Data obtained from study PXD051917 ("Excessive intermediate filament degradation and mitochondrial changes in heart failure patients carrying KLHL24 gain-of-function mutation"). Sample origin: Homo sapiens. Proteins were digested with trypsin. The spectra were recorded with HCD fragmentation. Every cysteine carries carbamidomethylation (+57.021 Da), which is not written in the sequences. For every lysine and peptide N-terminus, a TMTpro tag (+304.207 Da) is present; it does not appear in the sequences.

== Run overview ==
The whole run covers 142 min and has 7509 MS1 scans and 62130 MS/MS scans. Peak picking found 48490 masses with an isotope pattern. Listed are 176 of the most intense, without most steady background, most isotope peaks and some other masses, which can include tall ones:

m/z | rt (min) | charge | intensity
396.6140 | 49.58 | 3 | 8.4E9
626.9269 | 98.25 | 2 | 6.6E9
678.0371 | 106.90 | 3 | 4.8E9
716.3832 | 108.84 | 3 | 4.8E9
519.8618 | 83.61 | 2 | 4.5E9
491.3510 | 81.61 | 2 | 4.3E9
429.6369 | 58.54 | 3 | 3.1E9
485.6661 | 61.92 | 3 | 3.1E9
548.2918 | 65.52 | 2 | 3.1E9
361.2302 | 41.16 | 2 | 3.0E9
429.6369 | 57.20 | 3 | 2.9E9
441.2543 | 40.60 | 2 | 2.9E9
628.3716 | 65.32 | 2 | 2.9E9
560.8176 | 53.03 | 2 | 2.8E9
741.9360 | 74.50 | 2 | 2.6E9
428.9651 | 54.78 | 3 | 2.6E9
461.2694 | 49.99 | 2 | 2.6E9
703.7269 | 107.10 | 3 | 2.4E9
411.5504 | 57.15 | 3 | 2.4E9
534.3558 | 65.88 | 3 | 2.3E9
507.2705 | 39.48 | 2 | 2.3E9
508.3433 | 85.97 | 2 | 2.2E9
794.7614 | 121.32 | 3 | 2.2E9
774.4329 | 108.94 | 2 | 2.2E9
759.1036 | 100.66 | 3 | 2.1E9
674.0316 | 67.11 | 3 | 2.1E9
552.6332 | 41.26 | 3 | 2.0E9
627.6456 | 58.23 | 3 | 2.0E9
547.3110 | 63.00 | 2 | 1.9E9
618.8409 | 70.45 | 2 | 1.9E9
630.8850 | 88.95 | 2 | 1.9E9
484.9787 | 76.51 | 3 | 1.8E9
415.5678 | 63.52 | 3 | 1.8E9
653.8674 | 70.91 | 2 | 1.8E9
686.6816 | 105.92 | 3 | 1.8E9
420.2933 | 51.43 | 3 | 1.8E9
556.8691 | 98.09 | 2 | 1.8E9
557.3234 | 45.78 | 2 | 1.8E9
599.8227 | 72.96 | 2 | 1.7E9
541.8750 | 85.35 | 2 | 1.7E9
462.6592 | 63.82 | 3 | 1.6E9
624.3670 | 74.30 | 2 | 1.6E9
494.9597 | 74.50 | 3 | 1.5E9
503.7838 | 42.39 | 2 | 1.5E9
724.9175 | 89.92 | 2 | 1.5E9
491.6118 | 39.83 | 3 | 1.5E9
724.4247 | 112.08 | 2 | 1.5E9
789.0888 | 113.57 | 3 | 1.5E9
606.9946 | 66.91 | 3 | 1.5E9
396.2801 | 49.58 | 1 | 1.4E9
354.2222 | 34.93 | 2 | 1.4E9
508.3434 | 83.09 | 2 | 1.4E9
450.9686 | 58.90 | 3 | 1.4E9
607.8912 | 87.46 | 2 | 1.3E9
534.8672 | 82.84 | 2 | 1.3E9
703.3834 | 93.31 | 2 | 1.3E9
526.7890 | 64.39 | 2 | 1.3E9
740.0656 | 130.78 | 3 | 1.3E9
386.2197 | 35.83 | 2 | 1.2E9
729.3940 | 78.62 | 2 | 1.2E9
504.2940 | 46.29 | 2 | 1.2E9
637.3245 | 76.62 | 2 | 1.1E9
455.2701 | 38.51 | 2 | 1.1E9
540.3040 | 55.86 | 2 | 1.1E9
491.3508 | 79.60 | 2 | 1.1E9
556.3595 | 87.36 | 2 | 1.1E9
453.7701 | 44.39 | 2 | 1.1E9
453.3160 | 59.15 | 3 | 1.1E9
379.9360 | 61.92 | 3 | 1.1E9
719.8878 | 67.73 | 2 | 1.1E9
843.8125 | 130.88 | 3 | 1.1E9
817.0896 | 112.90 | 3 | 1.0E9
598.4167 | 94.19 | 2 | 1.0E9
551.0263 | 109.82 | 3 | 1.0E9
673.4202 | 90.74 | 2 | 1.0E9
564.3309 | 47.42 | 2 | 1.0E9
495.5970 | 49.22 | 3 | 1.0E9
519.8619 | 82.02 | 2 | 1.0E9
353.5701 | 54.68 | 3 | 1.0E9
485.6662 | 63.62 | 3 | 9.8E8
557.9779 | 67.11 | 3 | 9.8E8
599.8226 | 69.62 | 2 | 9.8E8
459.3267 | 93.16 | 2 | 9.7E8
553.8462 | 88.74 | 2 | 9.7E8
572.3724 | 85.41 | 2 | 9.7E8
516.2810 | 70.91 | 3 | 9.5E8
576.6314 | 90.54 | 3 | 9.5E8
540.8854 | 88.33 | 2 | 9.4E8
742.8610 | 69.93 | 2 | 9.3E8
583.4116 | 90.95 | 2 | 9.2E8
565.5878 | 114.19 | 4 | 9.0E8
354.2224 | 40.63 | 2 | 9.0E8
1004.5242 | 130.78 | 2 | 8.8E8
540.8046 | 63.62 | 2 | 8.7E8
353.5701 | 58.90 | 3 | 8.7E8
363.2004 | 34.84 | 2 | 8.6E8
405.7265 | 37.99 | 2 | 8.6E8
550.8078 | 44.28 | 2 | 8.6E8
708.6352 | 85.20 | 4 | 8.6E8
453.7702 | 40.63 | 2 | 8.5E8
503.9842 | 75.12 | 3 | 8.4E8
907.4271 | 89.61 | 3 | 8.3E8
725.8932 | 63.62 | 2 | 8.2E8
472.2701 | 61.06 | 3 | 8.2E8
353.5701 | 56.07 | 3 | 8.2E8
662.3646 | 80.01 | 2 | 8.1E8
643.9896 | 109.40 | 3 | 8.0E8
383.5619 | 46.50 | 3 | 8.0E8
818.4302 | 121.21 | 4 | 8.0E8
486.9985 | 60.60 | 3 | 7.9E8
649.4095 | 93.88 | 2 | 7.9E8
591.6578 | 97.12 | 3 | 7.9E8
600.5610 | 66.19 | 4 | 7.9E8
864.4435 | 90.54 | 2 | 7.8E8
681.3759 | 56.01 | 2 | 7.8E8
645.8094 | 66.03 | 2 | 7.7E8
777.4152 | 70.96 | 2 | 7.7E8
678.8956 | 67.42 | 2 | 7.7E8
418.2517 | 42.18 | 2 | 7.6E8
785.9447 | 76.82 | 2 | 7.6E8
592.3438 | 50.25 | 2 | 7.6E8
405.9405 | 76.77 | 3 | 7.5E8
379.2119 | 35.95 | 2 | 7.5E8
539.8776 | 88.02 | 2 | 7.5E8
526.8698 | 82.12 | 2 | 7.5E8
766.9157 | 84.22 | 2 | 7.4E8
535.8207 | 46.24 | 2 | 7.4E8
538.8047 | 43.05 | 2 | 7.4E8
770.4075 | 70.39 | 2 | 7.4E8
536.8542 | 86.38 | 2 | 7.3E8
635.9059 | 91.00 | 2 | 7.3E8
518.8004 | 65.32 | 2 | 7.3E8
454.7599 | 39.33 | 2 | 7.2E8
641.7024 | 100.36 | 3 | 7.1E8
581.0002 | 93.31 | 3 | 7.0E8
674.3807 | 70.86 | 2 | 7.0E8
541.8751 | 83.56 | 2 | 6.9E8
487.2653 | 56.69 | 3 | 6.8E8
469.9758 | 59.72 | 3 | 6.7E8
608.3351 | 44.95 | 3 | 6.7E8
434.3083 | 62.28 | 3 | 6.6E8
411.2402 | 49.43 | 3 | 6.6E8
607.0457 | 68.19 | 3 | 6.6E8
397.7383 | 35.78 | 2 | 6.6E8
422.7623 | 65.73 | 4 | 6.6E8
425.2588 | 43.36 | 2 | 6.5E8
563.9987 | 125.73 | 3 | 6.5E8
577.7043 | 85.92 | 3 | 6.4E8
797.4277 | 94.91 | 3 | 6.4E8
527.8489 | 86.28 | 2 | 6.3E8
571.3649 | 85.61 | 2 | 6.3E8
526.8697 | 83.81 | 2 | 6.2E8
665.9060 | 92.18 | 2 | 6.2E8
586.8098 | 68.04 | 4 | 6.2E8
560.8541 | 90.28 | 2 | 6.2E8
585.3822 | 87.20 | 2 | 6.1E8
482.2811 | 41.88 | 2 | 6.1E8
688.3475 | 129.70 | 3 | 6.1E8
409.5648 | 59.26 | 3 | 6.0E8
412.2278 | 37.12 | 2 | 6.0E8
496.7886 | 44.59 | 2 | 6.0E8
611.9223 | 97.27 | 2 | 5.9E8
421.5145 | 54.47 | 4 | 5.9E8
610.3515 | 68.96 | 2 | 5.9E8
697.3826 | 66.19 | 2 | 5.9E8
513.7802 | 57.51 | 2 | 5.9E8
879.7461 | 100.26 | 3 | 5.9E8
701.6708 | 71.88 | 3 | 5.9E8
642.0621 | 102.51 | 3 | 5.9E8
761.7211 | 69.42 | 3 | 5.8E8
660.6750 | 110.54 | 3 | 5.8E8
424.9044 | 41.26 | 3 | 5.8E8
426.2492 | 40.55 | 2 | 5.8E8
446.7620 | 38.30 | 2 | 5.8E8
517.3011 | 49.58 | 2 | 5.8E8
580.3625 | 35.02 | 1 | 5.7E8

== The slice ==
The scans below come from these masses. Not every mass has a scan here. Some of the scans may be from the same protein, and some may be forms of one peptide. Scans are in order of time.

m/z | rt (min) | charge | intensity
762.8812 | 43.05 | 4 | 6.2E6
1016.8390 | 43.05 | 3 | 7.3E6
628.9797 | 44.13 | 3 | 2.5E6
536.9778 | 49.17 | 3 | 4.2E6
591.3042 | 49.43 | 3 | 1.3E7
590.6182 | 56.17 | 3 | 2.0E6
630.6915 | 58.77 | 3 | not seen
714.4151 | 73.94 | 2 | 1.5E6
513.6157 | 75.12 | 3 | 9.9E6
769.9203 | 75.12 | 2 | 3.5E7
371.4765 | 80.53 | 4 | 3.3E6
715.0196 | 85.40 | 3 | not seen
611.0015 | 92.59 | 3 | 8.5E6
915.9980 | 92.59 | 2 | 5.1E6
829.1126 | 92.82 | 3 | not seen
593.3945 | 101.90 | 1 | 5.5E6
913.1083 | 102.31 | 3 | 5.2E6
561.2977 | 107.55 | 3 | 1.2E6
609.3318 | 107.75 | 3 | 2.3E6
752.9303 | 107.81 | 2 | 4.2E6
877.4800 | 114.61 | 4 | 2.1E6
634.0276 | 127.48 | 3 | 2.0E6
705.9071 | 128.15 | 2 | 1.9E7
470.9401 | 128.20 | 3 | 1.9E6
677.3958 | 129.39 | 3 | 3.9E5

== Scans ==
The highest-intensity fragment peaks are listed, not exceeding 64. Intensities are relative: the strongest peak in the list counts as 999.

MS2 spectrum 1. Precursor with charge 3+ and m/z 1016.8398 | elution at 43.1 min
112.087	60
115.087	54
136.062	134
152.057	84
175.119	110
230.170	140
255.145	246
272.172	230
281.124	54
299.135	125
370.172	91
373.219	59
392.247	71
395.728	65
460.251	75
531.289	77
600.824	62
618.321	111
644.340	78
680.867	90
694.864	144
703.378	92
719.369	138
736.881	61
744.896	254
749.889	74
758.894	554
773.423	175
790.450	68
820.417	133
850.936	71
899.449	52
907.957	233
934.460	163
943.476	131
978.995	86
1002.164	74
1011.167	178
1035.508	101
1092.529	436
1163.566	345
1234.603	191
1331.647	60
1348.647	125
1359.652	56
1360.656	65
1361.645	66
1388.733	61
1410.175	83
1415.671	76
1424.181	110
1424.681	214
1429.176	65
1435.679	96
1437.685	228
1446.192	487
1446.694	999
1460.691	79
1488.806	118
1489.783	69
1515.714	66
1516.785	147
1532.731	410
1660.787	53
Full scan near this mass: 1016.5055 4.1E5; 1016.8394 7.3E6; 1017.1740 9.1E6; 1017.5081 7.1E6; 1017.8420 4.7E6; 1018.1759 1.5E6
Peak labels: 175.119 = y1 +R, 272.172 = y2 +P, 373.219 = y3 +T, 460.251 = y4 +S, 531.289 = y5 +A, 618.321 = y6 +S, 719.369 = y7 +T, 820.417 = y8 +T, 934.460 = y9 +N, 1035.508 = y10 +T, 1092.529 = y11 +G, 1163.566 = y12 +A, 1234.603 = y13 +A, 1348.647 = y14 +N, 1435.679 = y15 +S, 1532.731 = y16 +P, 1660.787 = y17 +Q, 392.247 = b1 +S, 790.450 = b4 +QNR, 395.728 = b4(2+), 600.824 = b8(2+), 644.340 = b9(2+) +S, 1388.733 = b10 +T, 694.864 = b10(2+), 1516.785 = b11 +Q, 758.894 = b11(2+), 850.936 = b13(2+) +PS, 907.957 = b14(2+) +N, 943.476 = b15(2+) +A, 978.995 = b16(2+) +A, 255.145 = y2-NH3, 1515.714 = y16-NH3, 773.423 = b4-NH3, 749.889 = b11-H2O(2+), 899.449 = b14-NH3(2+), 1429.176 = b26-NH3(2+), 1011.167 = precursor-NH3(3+), 281.124 = int PSN-H2O, 299.135 = int PSN, 370.172 = int PSNA, 112.087 = imm. R-NH3
Candidates, best first:
- SQNRPQGQSTQPSNAAGTNTTSASTPR, very high, 99%
From: Ubiquilin-2 (UBQLN2, Q9UHD9)

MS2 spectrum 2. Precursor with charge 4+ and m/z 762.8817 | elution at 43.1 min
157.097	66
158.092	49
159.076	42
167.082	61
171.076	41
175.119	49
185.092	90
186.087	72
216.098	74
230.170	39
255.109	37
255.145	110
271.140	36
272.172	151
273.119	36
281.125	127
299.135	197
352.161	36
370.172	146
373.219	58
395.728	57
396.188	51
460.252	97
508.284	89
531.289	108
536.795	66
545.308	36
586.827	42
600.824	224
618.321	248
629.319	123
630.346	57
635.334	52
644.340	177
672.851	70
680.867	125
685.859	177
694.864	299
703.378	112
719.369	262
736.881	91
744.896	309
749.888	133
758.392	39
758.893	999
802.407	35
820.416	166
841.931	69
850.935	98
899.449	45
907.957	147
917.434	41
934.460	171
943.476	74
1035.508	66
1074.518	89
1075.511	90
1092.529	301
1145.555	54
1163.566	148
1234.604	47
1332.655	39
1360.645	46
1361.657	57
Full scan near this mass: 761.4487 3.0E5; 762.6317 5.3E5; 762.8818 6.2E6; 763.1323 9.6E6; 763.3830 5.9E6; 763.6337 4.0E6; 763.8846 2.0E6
Same neutral mass as scan 1, in a different charge state and at about the same time. Recurring here: scan 1's y6, y7, y8, y9, y10, y11, y12 and y13.
Peak labels: 175.119 = y1 +R, 272.172 = y2 +P, 373.219 = y3 +T, 460.252 = y4 +S, 531.289 = y5 +A, 618.321 = y6 +S, 719.369 = y7 +T, 820.416 = y8 +T, 934.460 = y9 +N, 1035.508 = y10 +T, 1092.529 = y11 +G, 1163.566 = y12 +A, 1234.604 = y13 +A, 395.728 = b4(2+), 508.284 = b6(2+) +PQ, 536.795 = b7(2+) +G, 600.824 = b8(2+) +Q, 644.340 = b9(2+) +S, 694.864 = b10(2+) +T, 758.893 = b11(2+) +Q, 850.935 = b13(2+) +PS, 907.957 = b14(2+) +N, 943.476 = b15(2+) +A, 158.092 = y1-NH3, 255.145 = y2-NH3, 802.407 = y8-H2O, 917.434 = y9-NH3, 1074.518 = y11-H2O, 1075.511 = y11-NH3, 1145.555 = y12-H2O, 635.334 = b9-H2O(2+), 685.859 = b10-H2O(2+), 749.888 = b11-H2O(2+), 841.931 = b13-H2O(2+), 899.449 = b14-NH3(2+), 157.097 = int PS-CO, 159.076 = int GT, 167.082 = int PS-H2O, 185.092 = int PS, 186.087 = int QG, 216.098 = int QS, 255.109 = int GQS-H2O, 273.119 = int GQS, 281.125 = int PSN-H2O, 299.135 = int PSN, 370.172 = int PSNA
Candidates, best first:
- SQNRPQGQSTQPSNAAGTNTTSASTPR, very high, 99%
From: Ubiquilin-2 (UBQLN2, Q9UHD9)

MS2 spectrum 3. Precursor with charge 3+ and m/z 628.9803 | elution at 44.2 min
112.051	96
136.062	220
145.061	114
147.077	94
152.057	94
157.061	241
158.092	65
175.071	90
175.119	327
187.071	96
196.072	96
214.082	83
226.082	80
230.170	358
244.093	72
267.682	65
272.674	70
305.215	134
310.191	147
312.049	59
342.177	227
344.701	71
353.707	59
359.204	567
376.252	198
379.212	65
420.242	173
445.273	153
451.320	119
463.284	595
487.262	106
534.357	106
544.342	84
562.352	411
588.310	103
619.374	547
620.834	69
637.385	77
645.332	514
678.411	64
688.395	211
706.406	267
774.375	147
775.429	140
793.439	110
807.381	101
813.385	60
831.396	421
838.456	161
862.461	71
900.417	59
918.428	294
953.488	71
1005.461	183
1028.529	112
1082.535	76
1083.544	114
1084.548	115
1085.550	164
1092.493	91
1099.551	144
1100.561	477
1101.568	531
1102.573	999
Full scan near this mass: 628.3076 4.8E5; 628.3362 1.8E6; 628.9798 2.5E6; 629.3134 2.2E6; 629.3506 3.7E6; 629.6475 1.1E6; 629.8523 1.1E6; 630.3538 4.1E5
Peak labels: 175.119 = y1 +R, 359.204 = y3 +PS, 487.262 = y4 +Q, 588.310 = y5 +T, 645.332 = y6 +G, 774.375 = y7 +E, 831.396 = y8 +G, 918.428 = y9 +S, 1005.461 = y10 +S, 1092.493 = y11 +S, 376.252 = b1 +A, 463.284 = b2 +S, 562.352 = b3 +V, 619.374 = b4 +G, 706.406 = b5 +S, 793.439 = b6 +S, 158.092 = y1-NH3, 342.177 = y3-NH3, 813.385 = y8-H2O, 900.417 = y9-H2O, 445.273 = b2-H2O, 544.342 = b3-H2O, 688.395 = b5-H2O, 775.429 = b6-H2O, 862.461 = b7-H2O, 534.357 = a3, 678.411 = a5, 145.061 = int GS, 147.077 = int SS-CO, 157.061 = int SS-H2O, 175.071 = int SS, 187.071 = int GE, 226.082 = int GEG-H2O, 244.093 = int GEG, 305.215 = whole tag
Candidates, best first:
- ASVGSSSSSGEGTQPSR, very high, 99%
From: Ubiquilin-2 (UBQLN2, Q9UHD9)

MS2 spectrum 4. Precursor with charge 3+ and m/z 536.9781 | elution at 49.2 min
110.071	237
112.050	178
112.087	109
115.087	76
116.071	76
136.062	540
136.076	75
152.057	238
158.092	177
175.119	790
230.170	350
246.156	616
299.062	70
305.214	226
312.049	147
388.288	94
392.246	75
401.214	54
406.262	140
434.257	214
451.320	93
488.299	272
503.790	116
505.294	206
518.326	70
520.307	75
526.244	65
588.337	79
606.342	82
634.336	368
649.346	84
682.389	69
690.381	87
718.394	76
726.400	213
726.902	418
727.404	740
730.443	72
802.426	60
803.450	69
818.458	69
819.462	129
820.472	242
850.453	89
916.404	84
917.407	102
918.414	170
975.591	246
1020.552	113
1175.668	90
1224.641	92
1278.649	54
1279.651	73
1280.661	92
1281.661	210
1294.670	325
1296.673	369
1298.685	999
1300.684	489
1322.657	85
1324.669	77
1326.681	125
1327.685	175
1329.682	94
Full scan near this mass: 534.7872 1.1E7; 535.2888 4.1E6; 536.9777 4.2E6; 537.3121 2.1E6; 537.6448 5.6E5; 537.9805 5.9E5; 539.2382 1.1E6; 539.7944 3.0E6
Peak labels: 175.119 = y1 +R, 246.156 = y2 +A, 975.591 = y6, 488.299 = y6(2+), 1175.668 = y8 +AE, 588.337 = y8(2+), 434.257 = b1 +E, 505.294 = b2 +A, 634.336 = b3 +E, 802.426 = b5 +PA, 682.389 = b7(2+) +KE, 158.092 = y1-NH3, 406.262 = a1, 606.342 = a3, 730.443 = int EPAK, 112.087 = imm. R-NH3, 305.214 = whole tag
Candidates, best first:
- EAEPAKEAR, very high, 99%
From: Nischarin (NISCH, Q9Y2I1)

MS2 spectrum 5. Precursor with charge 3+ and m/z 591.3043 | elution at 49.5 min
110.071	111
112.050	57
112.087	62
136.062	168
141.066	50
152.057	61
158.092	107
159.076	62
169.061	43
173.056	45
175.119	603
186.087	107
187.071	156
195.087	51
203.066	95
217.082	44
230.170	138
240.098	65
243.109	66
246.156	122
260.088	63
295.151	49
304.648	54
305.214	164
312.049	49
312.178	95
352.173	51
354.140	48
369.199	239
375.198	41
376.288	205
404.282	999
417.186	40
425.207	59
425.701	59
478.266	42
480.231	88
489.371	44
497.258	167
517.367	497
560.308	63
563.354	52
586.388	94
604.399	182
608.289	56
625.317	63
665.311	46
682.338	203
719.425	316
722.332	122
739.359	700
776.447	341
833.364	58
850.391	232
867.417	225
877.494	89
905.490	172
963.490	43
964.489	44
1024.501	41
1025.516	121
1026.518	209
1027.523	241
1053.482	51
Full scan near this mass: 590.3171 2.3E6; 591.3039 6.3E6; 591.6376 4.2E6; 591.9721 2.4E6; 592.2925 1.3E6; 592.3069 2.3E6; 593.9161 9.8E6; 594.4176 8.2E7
Peak labels: 175.119 = y1 +R, 312.178 = y2 +H, 369.199 = y3 +G, 497.258 = y4 +Q, 625.317 = y5 +Q, 682.338 = y6 +G, 739.359 = y7 +G, 867.417 = y8 +Q, 1053.482 = y10 +GE, 404.282 = b1 +V, 517.367 = b2 +I, 604.399 = b3 +S, 719.425 = b4 +D, 776.447 = b5 +G, 905.490 = b6 +E, 158.092 = y1-NH3, 295.151 = y2-NH3, 352.173 = y3-NH3, 480.231 = y4-NH3, 608.289 = y5-NH3, 304.648 = y5-NH3(2+), 665.311 = y6-NH3, 722.332 = y7-NH3, 850.391 = y8-NH3, 425.701 = y8-NH3(2+), 586.388 = b3-H2O, 376.288 = a1, 489.371 = a2, 877.494 = a6, 159.076 = int GE-CO, 169.061 = int GE-H2O, 173.056 = int DG, 186.087 = int QG, 187.071 = int GE, 195.087 = int GH, 203.066 = int SD, 243.109 = int QGG, 260.088 = int SDG, 110.071 = imm. H, 112.087 = imm. R-NH3, 305.214 = whole tag
Candidates, best first:
- VISDGEQGGQQGHR, very high, 99%
From: Solute carrier family 38 member 10 (SLC38A10, Q9HBR0)

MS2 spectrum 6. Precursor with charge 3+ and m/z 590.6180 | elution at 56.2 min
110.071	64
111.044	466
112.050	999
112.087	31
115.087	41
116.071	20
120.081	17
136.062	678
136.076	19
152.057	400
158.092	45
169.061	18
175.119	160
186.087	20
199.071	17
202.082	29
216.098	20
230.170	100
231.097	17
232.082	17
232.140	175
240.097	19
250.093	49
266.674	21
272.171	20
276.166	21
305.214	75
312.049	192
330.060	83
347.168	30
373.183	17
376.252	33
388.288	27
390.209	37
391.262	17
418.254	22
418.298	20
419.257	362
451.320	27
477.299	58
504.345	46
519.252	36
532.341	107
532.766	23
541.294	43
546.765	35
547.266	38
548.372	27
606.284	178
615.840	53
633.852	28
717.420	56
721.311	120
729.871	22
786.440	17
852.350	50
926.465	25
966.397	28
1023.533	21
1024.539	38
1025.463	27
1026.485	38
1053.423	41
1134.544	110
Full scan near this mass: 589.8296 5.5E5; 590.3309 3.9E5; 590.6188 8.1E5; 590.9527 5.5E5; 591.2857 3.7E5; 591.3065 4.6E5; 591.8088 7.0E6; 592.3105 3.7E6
Peak labels: 175.119 = y1 +R, 276.166 = y2 +T, 390.209 = y3 +N, 519.252 = y4 +E, 606.284 = y5 +S, 721.311 = y6 +D, 852.350 = y7 +M, 966.397 = y8 +N, 1053.423 = y9 +S, 419.257 = b1 +N, 532.341 = b2 +L, 717.420 = b4 +GQ, 158.092 = y1-NH3, 373.183 = y3-NH3, 786.440 = b5-H2O, 391.262 = a1, 504.345 = a2, 112.087 = imm. R-NH3, 305.214 = whole tag
Candidates, best first:
- NLGQSNMDSENTR, very high, 99%
From: Serine-protein kinase ATM (ATM, Q13315)

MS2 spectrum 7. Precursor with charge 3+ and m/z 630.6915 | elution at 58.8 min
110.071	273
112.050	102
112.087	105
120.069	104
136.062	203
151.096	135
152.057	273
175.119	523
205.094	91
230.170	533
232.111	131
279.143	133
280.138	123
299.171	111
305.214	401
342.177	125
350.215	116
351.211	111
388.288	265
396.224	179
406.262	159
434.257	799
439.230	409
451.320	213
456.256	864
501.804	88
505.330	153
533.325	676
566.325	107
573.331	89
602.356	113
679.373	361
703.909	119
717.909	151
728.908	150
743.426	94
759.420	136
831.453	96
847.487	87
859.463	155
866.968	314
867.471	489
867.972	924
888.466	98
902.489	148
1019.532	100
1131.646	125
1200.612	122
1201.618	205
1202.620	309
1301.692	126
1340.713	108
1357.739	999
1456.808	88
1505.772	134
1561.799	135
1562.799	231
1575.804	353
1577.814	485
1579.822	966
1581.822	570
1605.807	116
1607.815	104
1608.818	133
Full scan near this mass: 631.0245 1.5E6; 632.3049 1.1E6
Peak labels: 175.119 = y1 +R, 456.256 = y4 +PPS, 501.804 = y6(2+) +NK, 1131.646 = y7 +E, 566.325 = y7(2+), 1357.739 = y9 +PE, 679.373 = y9(2+), 1456.808 = y10 +V, 728.908 = y10(2+), 434.257 = b1 +E, 533.325 = b2 +V, 759.420 = b4 +PE, 888.466 = b5 +E, 717.909 = b7(2+) +NK, 342.177 = y3-NH3, 439.230 = y4-NH3, 1340.713 = y9-NH3, 406.262 = a1, 505.330 = a2, 902.489 = int PEENK, 112.087 = imm. R-NH3, 305.214 = whole tag
Candidates, best first:
- EVPEENKPPSR, very high, 99%
From: Solute carrier family 38 member 10 (SLC38A10, Q9HBR0)

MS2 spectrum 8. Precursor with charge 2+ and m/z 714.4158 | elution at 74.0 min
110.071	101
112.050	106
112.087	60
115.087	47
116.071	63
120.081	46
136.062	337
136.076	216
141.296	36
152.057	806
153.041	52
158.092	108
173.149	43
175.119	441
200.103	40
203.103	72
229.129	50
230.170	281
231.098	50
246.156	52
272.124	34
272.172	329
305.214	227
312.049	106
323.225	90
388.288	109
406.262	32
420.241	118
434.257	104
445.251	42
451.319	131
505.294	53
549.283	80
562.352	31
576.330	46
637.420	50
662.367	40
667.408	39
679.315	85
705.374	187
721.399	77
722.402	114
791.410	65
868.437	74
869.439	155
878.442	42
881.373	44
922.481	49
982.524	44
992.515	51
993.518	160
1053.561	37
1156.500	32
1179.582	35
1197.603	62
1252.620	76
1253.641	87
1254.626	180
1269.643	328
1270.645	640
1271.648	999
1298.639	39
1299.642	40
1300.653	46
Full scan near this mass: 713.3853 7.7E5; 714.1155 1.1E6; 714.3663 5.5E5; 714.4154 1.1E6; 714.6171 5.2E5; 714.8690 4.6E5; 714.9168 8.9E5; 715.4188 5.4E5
Peak labels: 451.319 = y1 +K, 637.420 = y3 +SV, 420.241 = b1 +D, 549.283 = b2 +E, 662.367 = b3 +I, 791.410 = b4 +E, 878.442 = b5 +S, 305.214 = whole tag
Candidates, best first:
- DEIESVK, high, 90%
From: Integrin beta-3 (ITGB3, P05106)
Likely co-fragmented peptide: EAAEYIAQAR/2 at m/z 713.39, with 175.119 = y1, 246.156 = y2, 445.251 = y4, 505.294 = b2, 576.330 = b3, 705.374 = b4, 721.399 = y6, 868.437 = b5, 992.515 = y9

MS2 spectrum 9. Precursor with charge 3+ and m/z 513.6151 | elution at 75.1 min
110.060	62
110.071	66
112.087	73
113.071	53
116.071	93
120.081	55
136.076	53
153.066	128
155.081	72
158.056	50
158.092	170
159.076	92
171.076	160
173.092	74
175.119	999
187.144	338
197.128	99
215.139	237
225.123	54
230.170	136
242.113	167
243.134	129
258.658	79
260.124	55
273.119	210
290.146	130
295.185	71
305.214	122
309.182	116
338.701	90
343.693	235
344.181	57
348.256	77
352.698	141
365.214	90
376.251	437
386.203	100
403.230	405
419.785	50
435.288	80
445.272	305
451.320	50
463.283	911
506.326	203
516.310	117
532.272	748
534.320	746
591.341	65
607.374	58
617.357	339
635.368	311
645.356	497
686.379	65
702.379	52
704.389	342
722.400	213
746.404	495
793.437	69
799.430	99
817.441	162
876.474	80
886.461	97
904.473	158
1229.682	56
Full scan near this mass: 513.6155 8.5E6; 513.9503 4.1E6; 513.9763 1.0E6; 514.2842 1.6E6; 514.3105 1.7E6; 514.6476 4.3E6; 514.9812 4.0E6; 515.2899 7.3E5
Peak labels: 175.119 = y1 +R, 290.146 = y2 +D, 403.230 = y3 +L, 532.272 = y4 +E, 645.356 = y5 +L, 746.404 = y6 +T, 817.441 = y7 +A, 904.473 = y8 +S, 376.251 = b1 +A, 463.283 = b2 +S, 534.320 = b3 +A, 635.368 = b4 +T, 722.400 = b5 +S, 793.437 = b6 +A, 158.092 = y1-NH3, 273.119 = y2-NH3, 386.203 = y3-NH3, 799.430 = y7-H2O, 886.461 = y8-H2O, 445.272 = b2-H2O, 516.310 = b3-H2O, 617.357 = b4-H2O, 704.389 = b5-H2O, 876.474 = b7-H2O, 348.256 = a1, 435.288 = a2, 506.326 = a3, 607.374 = a4, 155.081 = int AT-H2O, 159.076 = int SA, 173.092 = int AT, 187.144 = int TL-CO, 197.128 = int TL-H2O, 215.139 = int TL, 225.123 = int LE-H2O, 242.113 = int SAT-H2O, 243.134 = int LE, 260.124 = int SAT, 344.181 = int TLE, 112.087 = imm. R-NH3, 305.214 = whole tag
Candidates, best first:
- ASATSATLELDR, very high, 99%
From: Transforming growth factor beta-1-induced transcript 1 protein (TGFB1I1, O43294)

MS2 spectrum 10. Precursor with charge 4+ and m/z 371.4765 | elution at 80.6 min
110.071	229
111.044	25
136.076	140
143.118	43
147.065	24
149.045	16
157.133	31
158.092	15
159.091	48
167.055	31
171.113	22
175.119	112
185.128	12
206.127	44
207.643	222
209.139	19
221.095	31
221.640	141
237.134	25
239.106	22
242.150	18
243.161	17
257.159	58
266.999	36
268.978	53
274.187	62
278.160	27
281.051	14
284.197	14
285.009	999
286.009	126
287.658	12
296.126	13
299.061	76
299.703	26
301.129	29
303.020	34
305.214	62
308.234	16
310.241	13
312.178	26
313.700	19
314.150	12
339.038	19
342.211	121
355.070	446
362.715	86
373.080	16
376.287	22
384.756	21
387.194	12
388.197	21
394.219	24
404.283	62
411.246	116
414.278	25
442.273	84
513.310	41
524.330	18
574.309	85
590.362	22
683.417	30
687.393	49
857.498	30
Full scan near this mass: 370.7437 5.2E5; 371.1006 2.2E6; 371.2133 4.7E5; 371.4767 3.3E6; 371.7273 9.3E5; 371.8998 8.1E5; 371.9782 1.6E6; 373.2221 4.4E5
Peak labels: 175.119 = y1 +R, 687.393 = y6, 442.273 = b1 +H, 221.640 = b1(2+), 513.310 = b2 +A, 257.159 = b2(2+), 683.417 = b4 +GL, 342.211 = b4(2+), 158.092 = y1-NH3, 414.278 = a1, 242.150 = int AGL, 284.197 = int GLL, 110.071 = imm. H, 305.214 = whole tag
Candidates, best first:
- HAGLLDGLARR, very high, 98%
From: Scavenger receptor class A member 5 (SCARA5, Q6ZMJ2)

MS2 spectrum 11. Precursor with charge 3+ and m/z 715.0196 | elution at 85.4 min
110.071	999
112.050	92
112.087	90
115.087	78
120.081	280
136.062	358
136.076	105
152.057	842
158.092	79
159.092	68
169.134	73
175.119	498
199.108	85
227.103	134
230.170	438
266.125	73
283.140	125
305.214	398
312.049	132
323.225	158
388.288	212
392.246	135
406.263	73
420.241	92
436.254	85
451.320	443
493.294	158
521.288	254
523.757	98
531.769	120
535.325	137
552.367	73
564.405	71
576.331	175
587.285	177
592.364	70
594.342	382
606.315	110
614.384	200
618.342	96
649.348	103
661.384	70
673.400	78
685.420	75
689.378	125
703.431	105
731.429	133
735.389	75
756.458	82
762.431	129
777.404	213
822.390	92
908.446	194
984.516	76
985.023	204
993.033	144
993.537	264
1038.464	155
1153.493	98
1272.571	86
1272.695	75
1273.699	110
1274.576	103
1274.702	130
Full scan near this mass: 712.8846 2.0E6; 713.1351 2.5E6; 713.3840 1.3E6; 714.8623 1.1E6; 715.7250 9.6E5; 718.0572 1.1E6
Peak labels: 175.119 = y1 +R, 606.315 = y4 +HFF, 822.390 = y6 +SE, 1038.464 = y8 +SE, 1153.493 = y9 +D, 392.246 = b1 +S, 493.294 = b2 +T, 594.342 = b3 +T, 762.431 = b5 +PA, 158.092 = y1-NH3, 576.331 = b3-H2O, 283.140 = int PAN, 110.071 = imm. H, 112.087 = imm. R-NH3, 120.081 = imm. F, 305.214 = whole tag
Candidates, best first:
- STTPANLDSESEHFFR with an M+1 precursor, very high, 99%
From: Serine-protein kinase ATM (ATM, Q13315)

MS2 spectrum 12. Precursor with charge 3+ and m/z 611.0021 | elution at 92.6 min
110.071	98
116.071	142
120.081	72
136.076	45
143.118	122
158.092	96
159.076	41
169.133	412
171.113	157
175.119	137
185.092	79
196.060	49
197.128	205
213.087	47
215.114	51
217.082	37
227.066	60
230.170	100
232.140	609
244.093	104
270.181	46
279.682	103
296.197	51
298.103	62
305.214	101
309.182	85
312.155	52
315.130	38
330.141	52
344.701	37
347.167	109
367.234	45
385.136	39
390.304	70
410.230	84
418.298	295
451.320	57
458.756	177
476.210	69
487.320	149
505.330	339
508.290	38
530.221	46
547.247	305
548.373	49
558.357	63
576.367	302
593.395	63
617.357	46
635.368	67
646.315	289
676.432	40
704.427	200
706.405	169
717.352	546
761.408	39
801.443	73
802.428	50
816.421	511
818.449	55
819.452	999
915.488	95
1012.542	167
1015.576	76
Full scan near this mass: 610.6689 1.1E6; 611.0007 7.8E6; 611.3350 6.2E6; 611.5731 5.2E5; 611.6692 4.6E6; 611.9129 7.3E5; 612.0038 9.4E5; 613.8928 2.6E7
Peak labels: 175.119 = y1 +R, 232.140 = y2 +G, 347.167 = y3 +D, 476.210 = y4 +E, 547.247 = y5 +A, 646.315 = y6 +V, 717.352 = y7 +A, 816.421 = y8 +V, 915.488 = y9 +V, 1012.542 = y10 +P, 418.298 = b1 +L, 505.330 = b2 +S, 576.367 = b3 +A, 704.427 = b4 +Q, 819.452 = b5 +D, 1015.576 = b7 +PV, 158.092 = y1-NH3, 215.114 = y2-NH3, 330.141 = y3-NH3, 530.221 = y5-NH3, 487.320 = b2-H2O, 558.357 = b3-H2O, 801.443 = b5-H2O, 802.428 = b5-NH3, 390.304 = a1, 548.373 = a3, 676.432 = a4, 143.118 = int VA-CO, 159.076 = int SA, 169.133 = int PV-CO, 171.113 = int VA, 185.092 = int DP-CO, 197.128 = int PV, 213.087 = int DP, 244.093 = int QD, 270.181 = int VVA, 296.197 = int PVV, 312.155 = int DPV, 315.130 = int AQD, 367.234 = int PVVA, 305.214 = whole tag
Candidates, best first:
- LSAQDPVVAVAEDGR, very high, 99%
From: Solute carrier family 38 member 10 (SLC38A10, Q9HBR0)

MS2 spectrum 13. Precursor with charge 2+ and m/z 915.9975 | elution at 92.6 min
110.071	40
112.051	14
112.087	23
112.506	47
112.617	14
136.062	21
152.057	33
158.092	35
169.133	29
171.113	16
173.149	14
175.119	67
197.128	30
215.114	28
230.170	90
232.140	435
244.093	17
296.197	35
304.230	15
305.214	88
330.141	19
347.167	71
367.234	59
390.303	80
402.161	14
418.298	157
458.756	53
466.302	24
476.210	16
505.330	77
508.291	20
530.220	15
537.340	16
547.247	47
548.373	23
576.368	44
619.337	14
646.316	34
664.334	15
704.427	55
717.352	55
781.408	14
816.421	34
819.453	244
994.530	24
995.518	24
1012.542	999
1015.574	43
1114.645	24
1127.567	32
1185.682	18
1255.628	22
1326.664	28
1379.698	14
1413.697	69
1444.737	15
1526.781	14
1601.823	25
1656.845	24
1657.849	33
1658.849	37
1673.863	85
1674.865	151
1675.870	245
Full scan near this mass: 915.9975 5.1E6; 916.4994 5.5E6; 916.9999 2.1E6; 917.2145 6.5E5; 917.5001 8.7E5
Same neutral mass as scan 12, in a different charge state and at about the same time. The peaks in common include that scan's y2, y3, y4, y5, y6, y7, y8 and y10.
Peak labels: 175.119 = y1 +R, 232.140 = y2 +G, 347.167 = y3 +D, 476.210 = y4 +E, 547.247 = y5 +A, 646.316 = y6 +V, 717.352 = y7 +A, 816.421 = y8 +V, 1012.542 = y10 +PV, 1127.567 = y11 +D, 1255.628 = y12 +Q, 1326.664 = y13 +A, 1413.697 = y14 +S, 418.298 = b1 +L, 505.330 = b2 +S, 576.368 = b3 +A, 704.427 = b4 +Q, 819.453 = b5 +D, 1015.574 = b7 +PV, 1114.645 = b8 +V, 1185.682 = b9 +A, 158.092 = y1-NH3, 215.114 = y2-NH3, 330.141 = y3-NH3, 530.220 = y5-NH3, 994.530 = y10-H2O, 995.518 = y10-NH3, 390.303 = a1, 548.373 = a3, 169.133 = int PV-CO, 171.113 = int VA, 197.128 = int PV, 244.093 = int QD, 296.197 = int PVV, 367.234 = int PVVA, 402.161 = int SAQD, 466.302 = int PVVAV, 537.340 = int PVVAVA, 112.087 = imm. R-NH3, 305.214 = whole tag
Candidates, best first:
- LSAQDPVVAVAEDGR, very high, 99%
From: Solute carrier family 38 member 10 (SLC38A10, Q9HBR0)

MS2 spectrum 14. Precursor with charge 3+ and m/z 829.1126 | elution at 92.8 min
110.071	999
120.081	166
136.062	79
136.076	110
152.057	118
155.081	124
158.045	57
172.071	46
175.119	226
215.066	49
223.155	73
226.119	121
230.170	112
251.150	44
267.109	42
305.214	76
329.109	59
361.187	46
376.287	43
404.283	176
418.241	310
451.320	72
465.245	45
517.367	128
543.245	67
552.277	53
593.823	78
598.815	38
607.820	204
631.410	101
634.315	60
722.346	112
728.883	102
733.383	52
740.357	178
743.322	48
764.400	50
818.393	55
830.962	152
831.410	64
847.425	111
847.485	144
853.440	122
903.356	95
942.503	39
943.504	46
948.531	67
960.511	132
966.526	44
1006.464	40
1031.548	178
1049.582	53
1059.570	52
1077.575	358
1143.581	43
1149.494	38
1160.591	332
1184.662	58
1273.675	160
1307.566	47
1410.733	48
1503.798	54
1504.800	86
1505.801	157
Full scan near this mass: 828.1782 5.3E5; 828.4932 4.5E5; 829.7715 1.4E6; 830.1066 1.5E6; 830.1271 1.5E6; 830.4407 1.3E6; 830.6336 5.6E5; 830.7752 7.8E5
Peak labels: none
Candidates, best first: no confident match

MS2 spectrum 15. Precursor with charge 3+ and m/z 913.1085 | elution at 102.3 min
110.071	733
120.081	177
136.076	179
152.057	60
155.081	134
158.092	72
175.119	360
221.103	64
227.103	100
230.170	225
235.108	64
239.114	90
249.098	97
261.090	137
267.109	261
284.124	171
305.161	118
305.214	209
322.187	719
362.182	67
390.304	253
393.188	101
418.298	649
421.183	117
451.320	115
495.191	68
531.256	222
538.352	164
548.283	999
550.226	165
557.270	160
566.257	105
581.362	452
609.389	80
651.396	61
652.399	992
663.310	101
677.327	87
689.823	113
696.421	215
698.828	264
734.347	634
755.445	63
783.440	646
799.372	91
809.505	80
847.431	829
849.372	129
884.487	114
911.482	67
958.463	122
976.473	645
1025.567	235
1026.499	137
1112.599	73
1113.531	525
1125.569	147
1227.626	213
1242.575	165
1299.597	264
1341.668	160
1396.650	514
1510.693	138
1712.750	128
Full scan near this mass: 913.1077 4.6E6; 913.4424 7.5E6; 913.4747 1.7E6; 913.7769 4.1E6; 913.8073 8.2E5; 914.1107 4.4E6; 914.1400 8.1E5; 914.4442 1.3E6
Peak labels: 175.119 = y1 +R, 322.187 = y2 +F, 548.283 = y4 +PE, 677.327 = y5 +E, 734.347 = y6 +G, 847.431 = y7 +L, 976.473 = y8 +E, 1113.531 = y9 +H, 557.270 = y9(2+), 1242.575 = y10 +E, 1299.597 = y11 +G, 1396.650 = y12 +P, 698.828 = y12(2+), 1510.693 = y13 +N, 1712.750 = y15 +SD, 418.298 = b1 +I, 581.362 = b2 +Y, 652.399 = b3 +A, 783.440 = b4 +M, 1025.567 = b6 +EI, 1112.599 = b7 +S, 1227.626 = b8 +D, 1341.668 = b9 +N, 158.092 = y1-NH3, 305.161 = y2-NH3, 531.256 = y4-NH3, 958.463 = y8-H2O, 689.823 = y12-H2O(2+), 390.304 = a1, 755.445 = a4, 155.081 = int PG, 227.103 = int EP, 235.108 = int YA, 239.114 = int EH-CO, 249.098 = int EH-H2O, 261.090 = int ME, 267.109 = int EH, 284.124 = int PGE, 421.183 = int PGEH, 495.191 = int YAME, 550.226 = int PGEHE, 663.310 = int PGEHEL, 110.071 = imm. H, 120.081 = imm. F, 136.076 = imm. Y, 305.214 = whole tag
Candidates, best first:
- IYAMEISDNPGEHELGEPEFR, very high, 99%
From: Adipocyte enhancer-binding protein 1 (AEBP1, Q8IUX7)

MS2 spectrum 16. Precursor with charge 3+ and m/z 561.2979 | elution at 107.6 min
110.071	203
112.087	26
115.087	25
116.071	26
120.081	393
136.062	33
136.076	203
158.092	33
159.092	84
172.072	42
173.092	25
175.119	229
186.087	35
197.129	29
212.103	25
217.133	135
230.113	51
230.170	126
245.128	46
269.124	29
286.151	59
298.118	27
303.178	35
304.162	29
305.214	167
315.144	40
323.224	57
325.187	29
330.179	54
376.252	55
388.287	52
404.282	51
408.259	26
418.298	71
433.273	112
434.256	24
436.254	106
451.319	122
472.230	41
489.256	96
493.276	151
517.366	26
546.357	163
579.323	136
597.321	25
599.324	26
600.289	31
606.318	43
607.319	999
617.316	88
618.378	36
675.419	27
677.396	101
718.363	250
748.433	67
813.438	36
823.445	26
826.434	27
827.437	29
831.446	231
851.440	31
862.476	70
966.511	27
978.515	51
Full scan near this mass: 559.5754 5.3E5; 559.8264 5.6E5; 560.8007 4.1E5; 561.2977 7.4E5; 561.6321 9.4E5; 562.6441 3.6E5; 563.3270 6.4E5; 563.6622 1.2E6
Peak labels: 175.119 = y1 +R, 303.178 = y2 +Q, 489.256 = y3 +W, 617.316 = y4 +Q, 718.363 = y5 +T, 831.446 = y6 +L, 978.515 = y7 +F, 436.254 = b1 +M, 493.276 = b2 +G, 607.319 = b3 +N, 851.440 = b5 +PF, 158.092 = y1-NH3, 286.151 = y2-NH3, 472.230 = y3-NH3, 600.289 = y4-NH3, 813.438 = y6-H2O, 408.259 = a1, 579.323 = a3, 823.445 = a5, 172.072 = int GN, 212.103 = int NP, 217.133 = int PF-CO, 230.113 = int TQ, 245.128 = int PF, 269.124 = int GNP, 315.144 = int QW, 112.087 = imm. R-NH3, 120.081 = imm. F, 159.092 = imm. W, 305.214 = whole tag
Candidates, best first:
- MGNPFLTQWQR, very high, 99%
From: Beta-adrenergic receptor kinase 1 (GRK2, P25098)

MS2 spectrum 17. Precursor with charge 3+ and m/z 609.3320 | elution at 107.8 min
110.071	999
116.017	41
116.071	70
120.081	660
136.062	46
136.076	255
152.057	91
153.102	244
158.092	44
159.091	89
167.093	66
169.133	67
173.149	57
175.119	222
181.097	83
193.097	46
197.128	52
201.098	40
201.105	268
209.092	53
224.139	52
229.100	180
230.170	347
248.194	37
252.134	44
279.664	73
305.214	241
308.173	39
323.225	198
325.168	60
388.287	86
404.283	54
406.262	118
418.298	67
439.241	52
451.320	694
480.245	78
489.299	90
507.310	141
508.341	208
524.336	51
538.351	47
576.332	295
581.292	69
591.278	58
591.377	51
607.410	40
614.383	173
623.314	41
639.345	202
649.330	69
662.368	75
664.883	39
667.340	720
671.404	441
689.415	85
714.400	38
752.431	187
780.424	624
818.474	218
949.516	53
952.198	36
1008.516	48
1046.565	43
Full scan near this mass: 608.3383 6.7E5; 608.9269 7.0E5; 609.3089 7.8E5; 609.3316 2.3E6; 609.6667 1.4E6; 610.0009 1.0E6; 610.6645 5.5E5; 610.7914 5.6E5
Peak labels: 451.320 = y1 +K, 614.383 = y2 +Y, 671.404 = y3 +G, 818.474 = y4 +F, 949.516 = y5 +M, 1046.565 = y6 +P, 406.262 = b1 +T, 507.310 = b2 +T, 667.340 = b3 +C, 780.424 = b4 +L, 1008.516 = b6 +PM, 489.299 = b2-H2O, 649.330 = b3-H2O, 639.345 = a3, 752.431 = a4, 201.105 = int PM-CO, 229.100 = int PM, 120.081 = imm. F, 136.076 = imm. Y, 305.214 = whole tag
Candidates, best first:
- TTCLPMFGYK, very high, 99%
From: Integrin beta-3 (ITGB3, P05106)

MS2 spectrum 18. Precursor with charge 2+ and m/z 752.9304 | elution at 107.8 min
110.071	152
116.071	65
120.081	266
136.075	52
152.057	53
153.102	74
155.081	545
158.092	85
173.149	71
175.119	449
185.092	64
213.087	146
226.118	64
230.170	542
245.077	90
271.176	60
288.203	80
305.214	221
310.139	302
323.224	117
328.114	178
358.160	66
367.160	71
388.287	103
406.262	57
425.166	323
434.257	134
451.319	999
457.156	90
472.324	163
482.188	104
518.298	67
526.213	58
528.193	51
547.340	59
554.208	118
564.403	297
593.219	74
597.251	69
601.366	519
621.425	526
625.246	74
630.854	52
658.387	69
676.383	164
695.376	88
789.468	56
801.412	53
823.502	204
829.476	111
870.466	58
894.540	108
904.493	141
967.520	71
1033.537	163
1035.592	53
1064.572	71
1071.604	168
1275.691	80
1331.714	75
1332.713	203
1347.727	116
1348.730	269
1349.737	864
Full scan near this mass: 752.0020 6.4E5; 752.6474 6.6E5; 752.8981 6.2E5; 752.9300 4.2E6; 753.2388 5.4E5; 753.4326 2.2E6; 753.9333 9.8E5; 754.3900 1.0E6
Peak labels: 175.119 = y1 +R, 288.203 = y2 +L, 472.324 = y4 +LA, 601.366 = y5 +E, 829.476 = y7 +LD, 1071.604 = y9 +LE, 434.257 = b1 +E, 547.340 = b2 +L, 676.383 = b3 +E, 789.468 = b4 +L, 904.493 = b5 +D, 1033.537 = b6 +E, 158.092 = y1-NH3, 271.176 = y2-NH3, 406.262 = a1, 358.160 = int ELD, 305.214 = whole tag
Candidates, best first:
- ELELDELALR, very high, 99%
From: Serine-protein kinase ATM (ATM, Q13315)

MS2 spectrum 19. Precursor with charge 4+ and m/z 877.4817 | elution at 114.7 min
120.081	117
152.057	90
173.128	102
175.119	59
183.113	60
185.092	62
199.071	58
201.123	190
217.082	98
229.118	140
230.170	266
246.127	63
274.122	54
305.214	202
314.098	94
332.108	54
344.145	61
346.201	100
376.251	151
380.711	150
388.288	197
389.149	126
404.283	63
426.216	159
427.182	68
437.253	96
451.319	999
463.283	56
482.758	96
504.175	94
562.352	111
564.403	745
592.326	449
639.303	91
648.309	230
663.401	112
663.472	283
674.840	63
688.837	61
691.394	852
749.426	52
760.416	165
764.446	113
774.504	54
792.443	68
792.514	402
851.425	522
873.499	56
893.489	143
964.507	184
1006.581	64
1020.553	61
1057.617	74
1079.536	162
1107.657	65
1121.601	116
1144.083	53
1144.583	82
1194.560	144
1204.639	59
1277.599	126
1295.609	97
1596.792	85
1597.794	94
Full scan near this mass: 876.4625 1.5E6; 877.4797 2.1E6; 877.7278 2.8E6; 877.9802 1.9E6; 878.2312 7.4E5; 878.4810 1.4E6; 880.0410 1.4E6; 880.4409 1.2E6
Peak labels: 451.319 = y1 +K, 564.403 = y2 +L, 663.472 = y3 +V, 792.514 = y4 +E, 1107.657 = y7 +DTV, 376.251 = b1 +A, 463.283 = b2 +S, 592.326 = b3 +E, 691.394 = b4 +V, 851.425 = b5 +C, 964.507 = b6 +L, 1079.536 = b7 +D, 1194.560 = b8 +D, 1295.609 = b9 +T, 1144.083 = b15(2+), 774.504 = y4-H2O, 1277.599 = b9-H2O, 663.401 = a4, 173.128 = int TV-CO, 183.113 = int TV-H2O, 199.071 = int SE-H2O, 201.123 = int TV, 217.082 = int SE, 229.118 = int EV, 246.127 = int CL-CO, 274.122 = int CL, 314.098 = int DDT-H2O, 332.108 = int DDT, 344.145 = int LDD, 389.149 = int EVC, 504.175 = int CLDD, 562.352 = int EK, 764.446 = int TTEK, 792.443 = int TEKE, 305.214 = whole tag, 1144.583 = b15(2+) M+1
Candidates, best first:
- ASEVCLDDTVTTEKELDTVEVLK, very high, 99%
From: Nischarin (NISCH, Q9Y2I1)

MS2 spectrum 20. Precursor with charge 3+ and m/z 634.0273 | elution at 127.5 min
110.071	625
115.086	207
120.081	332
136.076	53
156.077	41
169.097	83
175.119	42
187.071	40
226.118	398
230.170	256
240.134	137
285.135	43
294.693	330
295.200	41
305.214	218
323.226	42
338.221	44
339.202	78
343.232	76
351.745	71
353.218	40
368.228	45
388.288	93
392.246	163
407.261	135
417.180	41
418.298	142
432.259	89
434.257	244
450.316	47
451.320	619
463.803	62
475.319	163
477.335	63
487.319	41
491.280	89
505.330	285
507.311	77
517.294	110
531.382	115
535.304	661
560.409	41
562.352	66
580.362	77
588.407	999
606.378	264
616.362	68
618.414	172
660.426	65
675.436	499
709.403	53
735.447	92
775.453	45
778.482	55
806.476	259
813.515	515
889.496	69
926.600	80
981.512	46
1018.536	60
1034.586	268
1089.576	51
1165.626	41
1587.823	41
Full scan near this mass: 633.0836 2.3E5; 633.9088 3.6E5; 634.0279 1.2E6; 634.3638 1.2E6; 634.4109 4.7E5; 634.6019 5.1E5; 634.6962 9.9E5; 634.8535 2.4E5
Peak labels: 451.320 = y1 +K, 294.693 = y2(2+) +H, 735.447 = y3 +F, 368.228 = y3(2+), 981.512 = y5 +DM, 392.246 = b1 +S, 505.330 = b2 +I, 618.414 = b3 +I, 675.436 = b4 +G, 806.476 = b5 +M, 1034.586 = b7 +ID, 1165.626 = b8 +M, 487.319 = b2-H2O, 477.335 = a2, 778.482 = a5, 417.180 = int GMID, 110.071 = imm. H, 120.081 = imm. F, 305.214 = whole tag
Candidates, best first:
- SIIGMIDMFHK, very high, 99%
From: Protein S100-A7A (S100A7A, Q86SG5) (or a close relative)

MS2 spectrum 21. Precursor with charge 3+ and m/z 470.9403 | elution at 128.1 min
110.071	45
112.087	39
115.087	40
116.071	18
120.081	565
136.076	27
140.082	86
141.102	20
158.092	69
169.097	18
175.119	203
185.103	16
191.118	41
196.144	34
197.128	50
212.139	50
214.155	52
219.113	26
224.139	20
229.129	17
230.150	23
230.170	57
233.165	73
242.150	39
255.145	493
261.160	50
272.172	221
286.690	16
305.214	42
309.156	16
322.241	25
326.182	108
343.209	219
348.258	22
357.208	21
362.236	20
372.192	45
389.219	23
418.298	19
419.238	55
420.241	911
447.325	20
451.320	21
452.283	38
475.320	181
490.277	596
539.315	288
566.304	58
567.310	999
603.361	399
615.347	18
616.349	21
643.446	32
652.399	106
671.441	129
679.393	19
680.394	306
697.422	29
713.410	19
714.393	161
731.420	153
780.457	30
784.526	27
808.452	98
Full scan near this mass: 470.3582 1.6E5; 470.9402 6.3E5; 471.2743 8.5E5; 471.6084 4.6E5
Peak labels: 175.119 = y1 +R, 272.172 = y2 +P, 343.209 = y3 +A, 490.277 = y4 +F, 603.361 = y5 +L, 731.420 = y6 +Q, 420.241 = b1 +D, 567.310 = b2 +F, 680.394 = b3 +L, 808.452 = b4 +Q, 158.092 = y1-NH3, 255.145 = y2-NH3, 326.182 = y3-NH3, 714.393 = y6-NH3, 539.315 = a2, 652.399 = a3, 780.457 = a4, 141.102 = int AP-CO, 169.097 = int AP, 191.118 = int FA-CO, 214.155 = int LQ-CO, 219.113 = int FA, 233.165 = int FL-CO, 242.150 = int LQ, 261.160 = int FL, 389.219 = int FLQ, 112.087 = imm. R-NH3, 120.081 = imm. F, 305.214 = whole tag
Candidates, best first:
- DFLQLFAPR, very high, 99%
From: Transforming growth factor beta-1-induced transcript 1 protein (TGFB1I1, O43294)

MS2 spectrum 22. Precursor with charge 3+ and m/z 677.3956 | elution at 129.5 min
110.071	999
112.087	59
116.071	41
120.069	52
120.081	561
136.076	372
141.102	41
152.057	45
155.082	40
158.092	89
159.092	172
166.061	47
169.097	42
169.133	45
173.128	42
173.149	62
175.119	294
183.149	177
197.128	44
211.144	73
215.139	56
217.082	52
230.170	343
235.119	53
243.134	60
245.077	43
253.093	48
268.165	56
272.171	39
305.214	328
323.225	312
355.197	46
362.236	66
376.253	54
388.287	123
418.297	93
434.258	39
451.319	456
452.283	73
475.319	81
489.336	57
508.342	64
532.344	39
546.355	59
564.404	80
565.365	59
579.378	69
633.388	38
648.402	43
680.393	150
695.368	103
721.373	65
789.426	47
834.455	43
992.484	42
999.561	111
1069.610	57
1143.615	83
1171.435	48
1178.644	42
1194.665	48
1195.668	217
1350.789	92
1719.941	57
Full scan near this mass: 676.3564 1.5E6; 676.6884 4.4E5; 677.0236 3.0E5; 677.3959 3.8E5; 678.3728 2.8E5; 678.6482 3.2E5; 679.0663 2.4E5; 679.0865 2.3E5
Peak labels: 175.119 = y1 +R, 1069.610 = y5, 1350.789 = y8 +PAI, 452.283 = b1 +F, 565.365 = b2 +L, 680.393 = b3 +D, 158.092 = y1-NH3, 112.087 = imm. R-NH3, 120.081 = imm. F, 159.092 = imm. W, 305.214 = whole tag
Candidates, best first:
- FLDPAIWFEKR, high, 95%
From: Serine-protein kinase ATM (ATM, Q13315)

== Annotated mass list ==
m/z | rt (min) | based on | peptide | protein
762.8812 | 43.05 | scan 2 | SQNRPQGQSTQPSNAAGTNTTSASTPR | UBQLN2
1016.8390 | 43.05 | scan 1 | SQNRPQGQSTQPSNAAGTNTTSASTPR | UBQLN2
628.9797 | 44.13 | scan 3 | ASVGSSSSSGEGTQPSR | UBQLN2
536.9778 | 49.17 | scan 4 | EAEPAKEAR | NISCH
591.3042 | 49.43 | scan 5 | VISDGEQGGQQGHR | SLC38A10
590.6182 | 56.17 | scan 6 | NLGQSNMDSENTR | ATM
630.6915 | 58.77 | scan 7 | EVPEENKPPSR | SLC38A10
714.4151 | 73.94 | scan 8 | DEIESVK | ITGB3
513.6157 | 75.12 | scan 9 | ASATSATLELDR | TGFB1I1
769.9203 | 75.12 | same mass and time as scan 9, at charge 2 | ASATSATLELDR | TGFB1I1
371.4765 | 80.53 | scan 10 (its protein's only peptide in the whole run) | HAGLLDGLARR | SCARA5 (rests on one peptide)
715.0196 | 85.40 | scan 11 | STTPANLDSESEHFFR with an M+1 precursor | ATM
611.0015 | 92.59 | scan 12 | LSAQDPVVAVAEDGR | SLC38A10
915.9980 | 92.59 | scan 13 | LSAQDPVVAVAEDGR | SLC38A10
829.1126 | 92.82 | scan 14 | not assigned | -
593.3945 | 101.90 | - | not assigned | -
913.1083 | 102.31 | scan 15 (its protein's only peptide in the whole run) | IYAMEISDNPGEHELGEPEFR | AEBP1 (rests on one peptide)
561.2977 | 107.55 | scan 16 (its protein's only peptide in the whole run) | MGNPFLTQWQR | GRK2 (rests on one peptide)
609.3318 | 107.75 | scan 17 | TTCLPMFGYK | ITGB3
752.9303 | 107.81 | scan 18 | ELELDELALR | ATM
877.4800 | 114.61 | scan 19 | ASEVCLDDTVTTEKELDTVEVLK | NISCH
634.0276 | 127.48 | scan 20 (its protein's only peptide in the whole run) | SIIGMIDMFHK | S100A7A (or a close relative) (rests on one peptide)
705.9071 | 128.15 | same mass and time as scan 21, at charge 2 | DFLQLFAPR | TGFB1I1
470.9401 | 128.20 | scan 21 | DFLQLFAPR | TGFB1I1
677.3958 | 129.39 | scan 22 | FLDPAIWFEKR | ATM

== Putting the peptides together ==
- Scans 1, 2 and 3: 2 peptides of Ubiquilin-2 (UBQLN2, Q9UHD9). These scans cover residues 104-130 and 293-309 of its 624 residues.
- Scans 4 and 19: 2 peptides of Nischarin (NISCH, Q9Y2I1). These scans cover residues 12-20 and 432-454 of its 1504 residues.
- Scans 5, 7, 12 and 13: 3 peptides of Solute carrier family 38 member 10 (SLC38A10, Q9HBR0). These scans cover residues 428-442, 515-525 and 963-976 of its 1119 residues.
- Scans 6, 11, 18 and 22: 4 peptides of Serine-protein kinase ATM (ATM, Q13315). These scans cover residues 1000-1012, 1883-1898, 2444-2453 and 2839-2849 of its 3056 residues.
- Scans 8 and 17: 2 peptides of Integrin beta-3 (ITGB3, P05106). These scans cover residues 208-217 and 663-669 of its 788 residues.
- Scans 9 and 21: 2 peptides of Transforming growth factor beta-1-induced transcript 1 protein (TGFB1I1, O43294). These scans cover residues 149-160 and 337-345 of its 461 residues.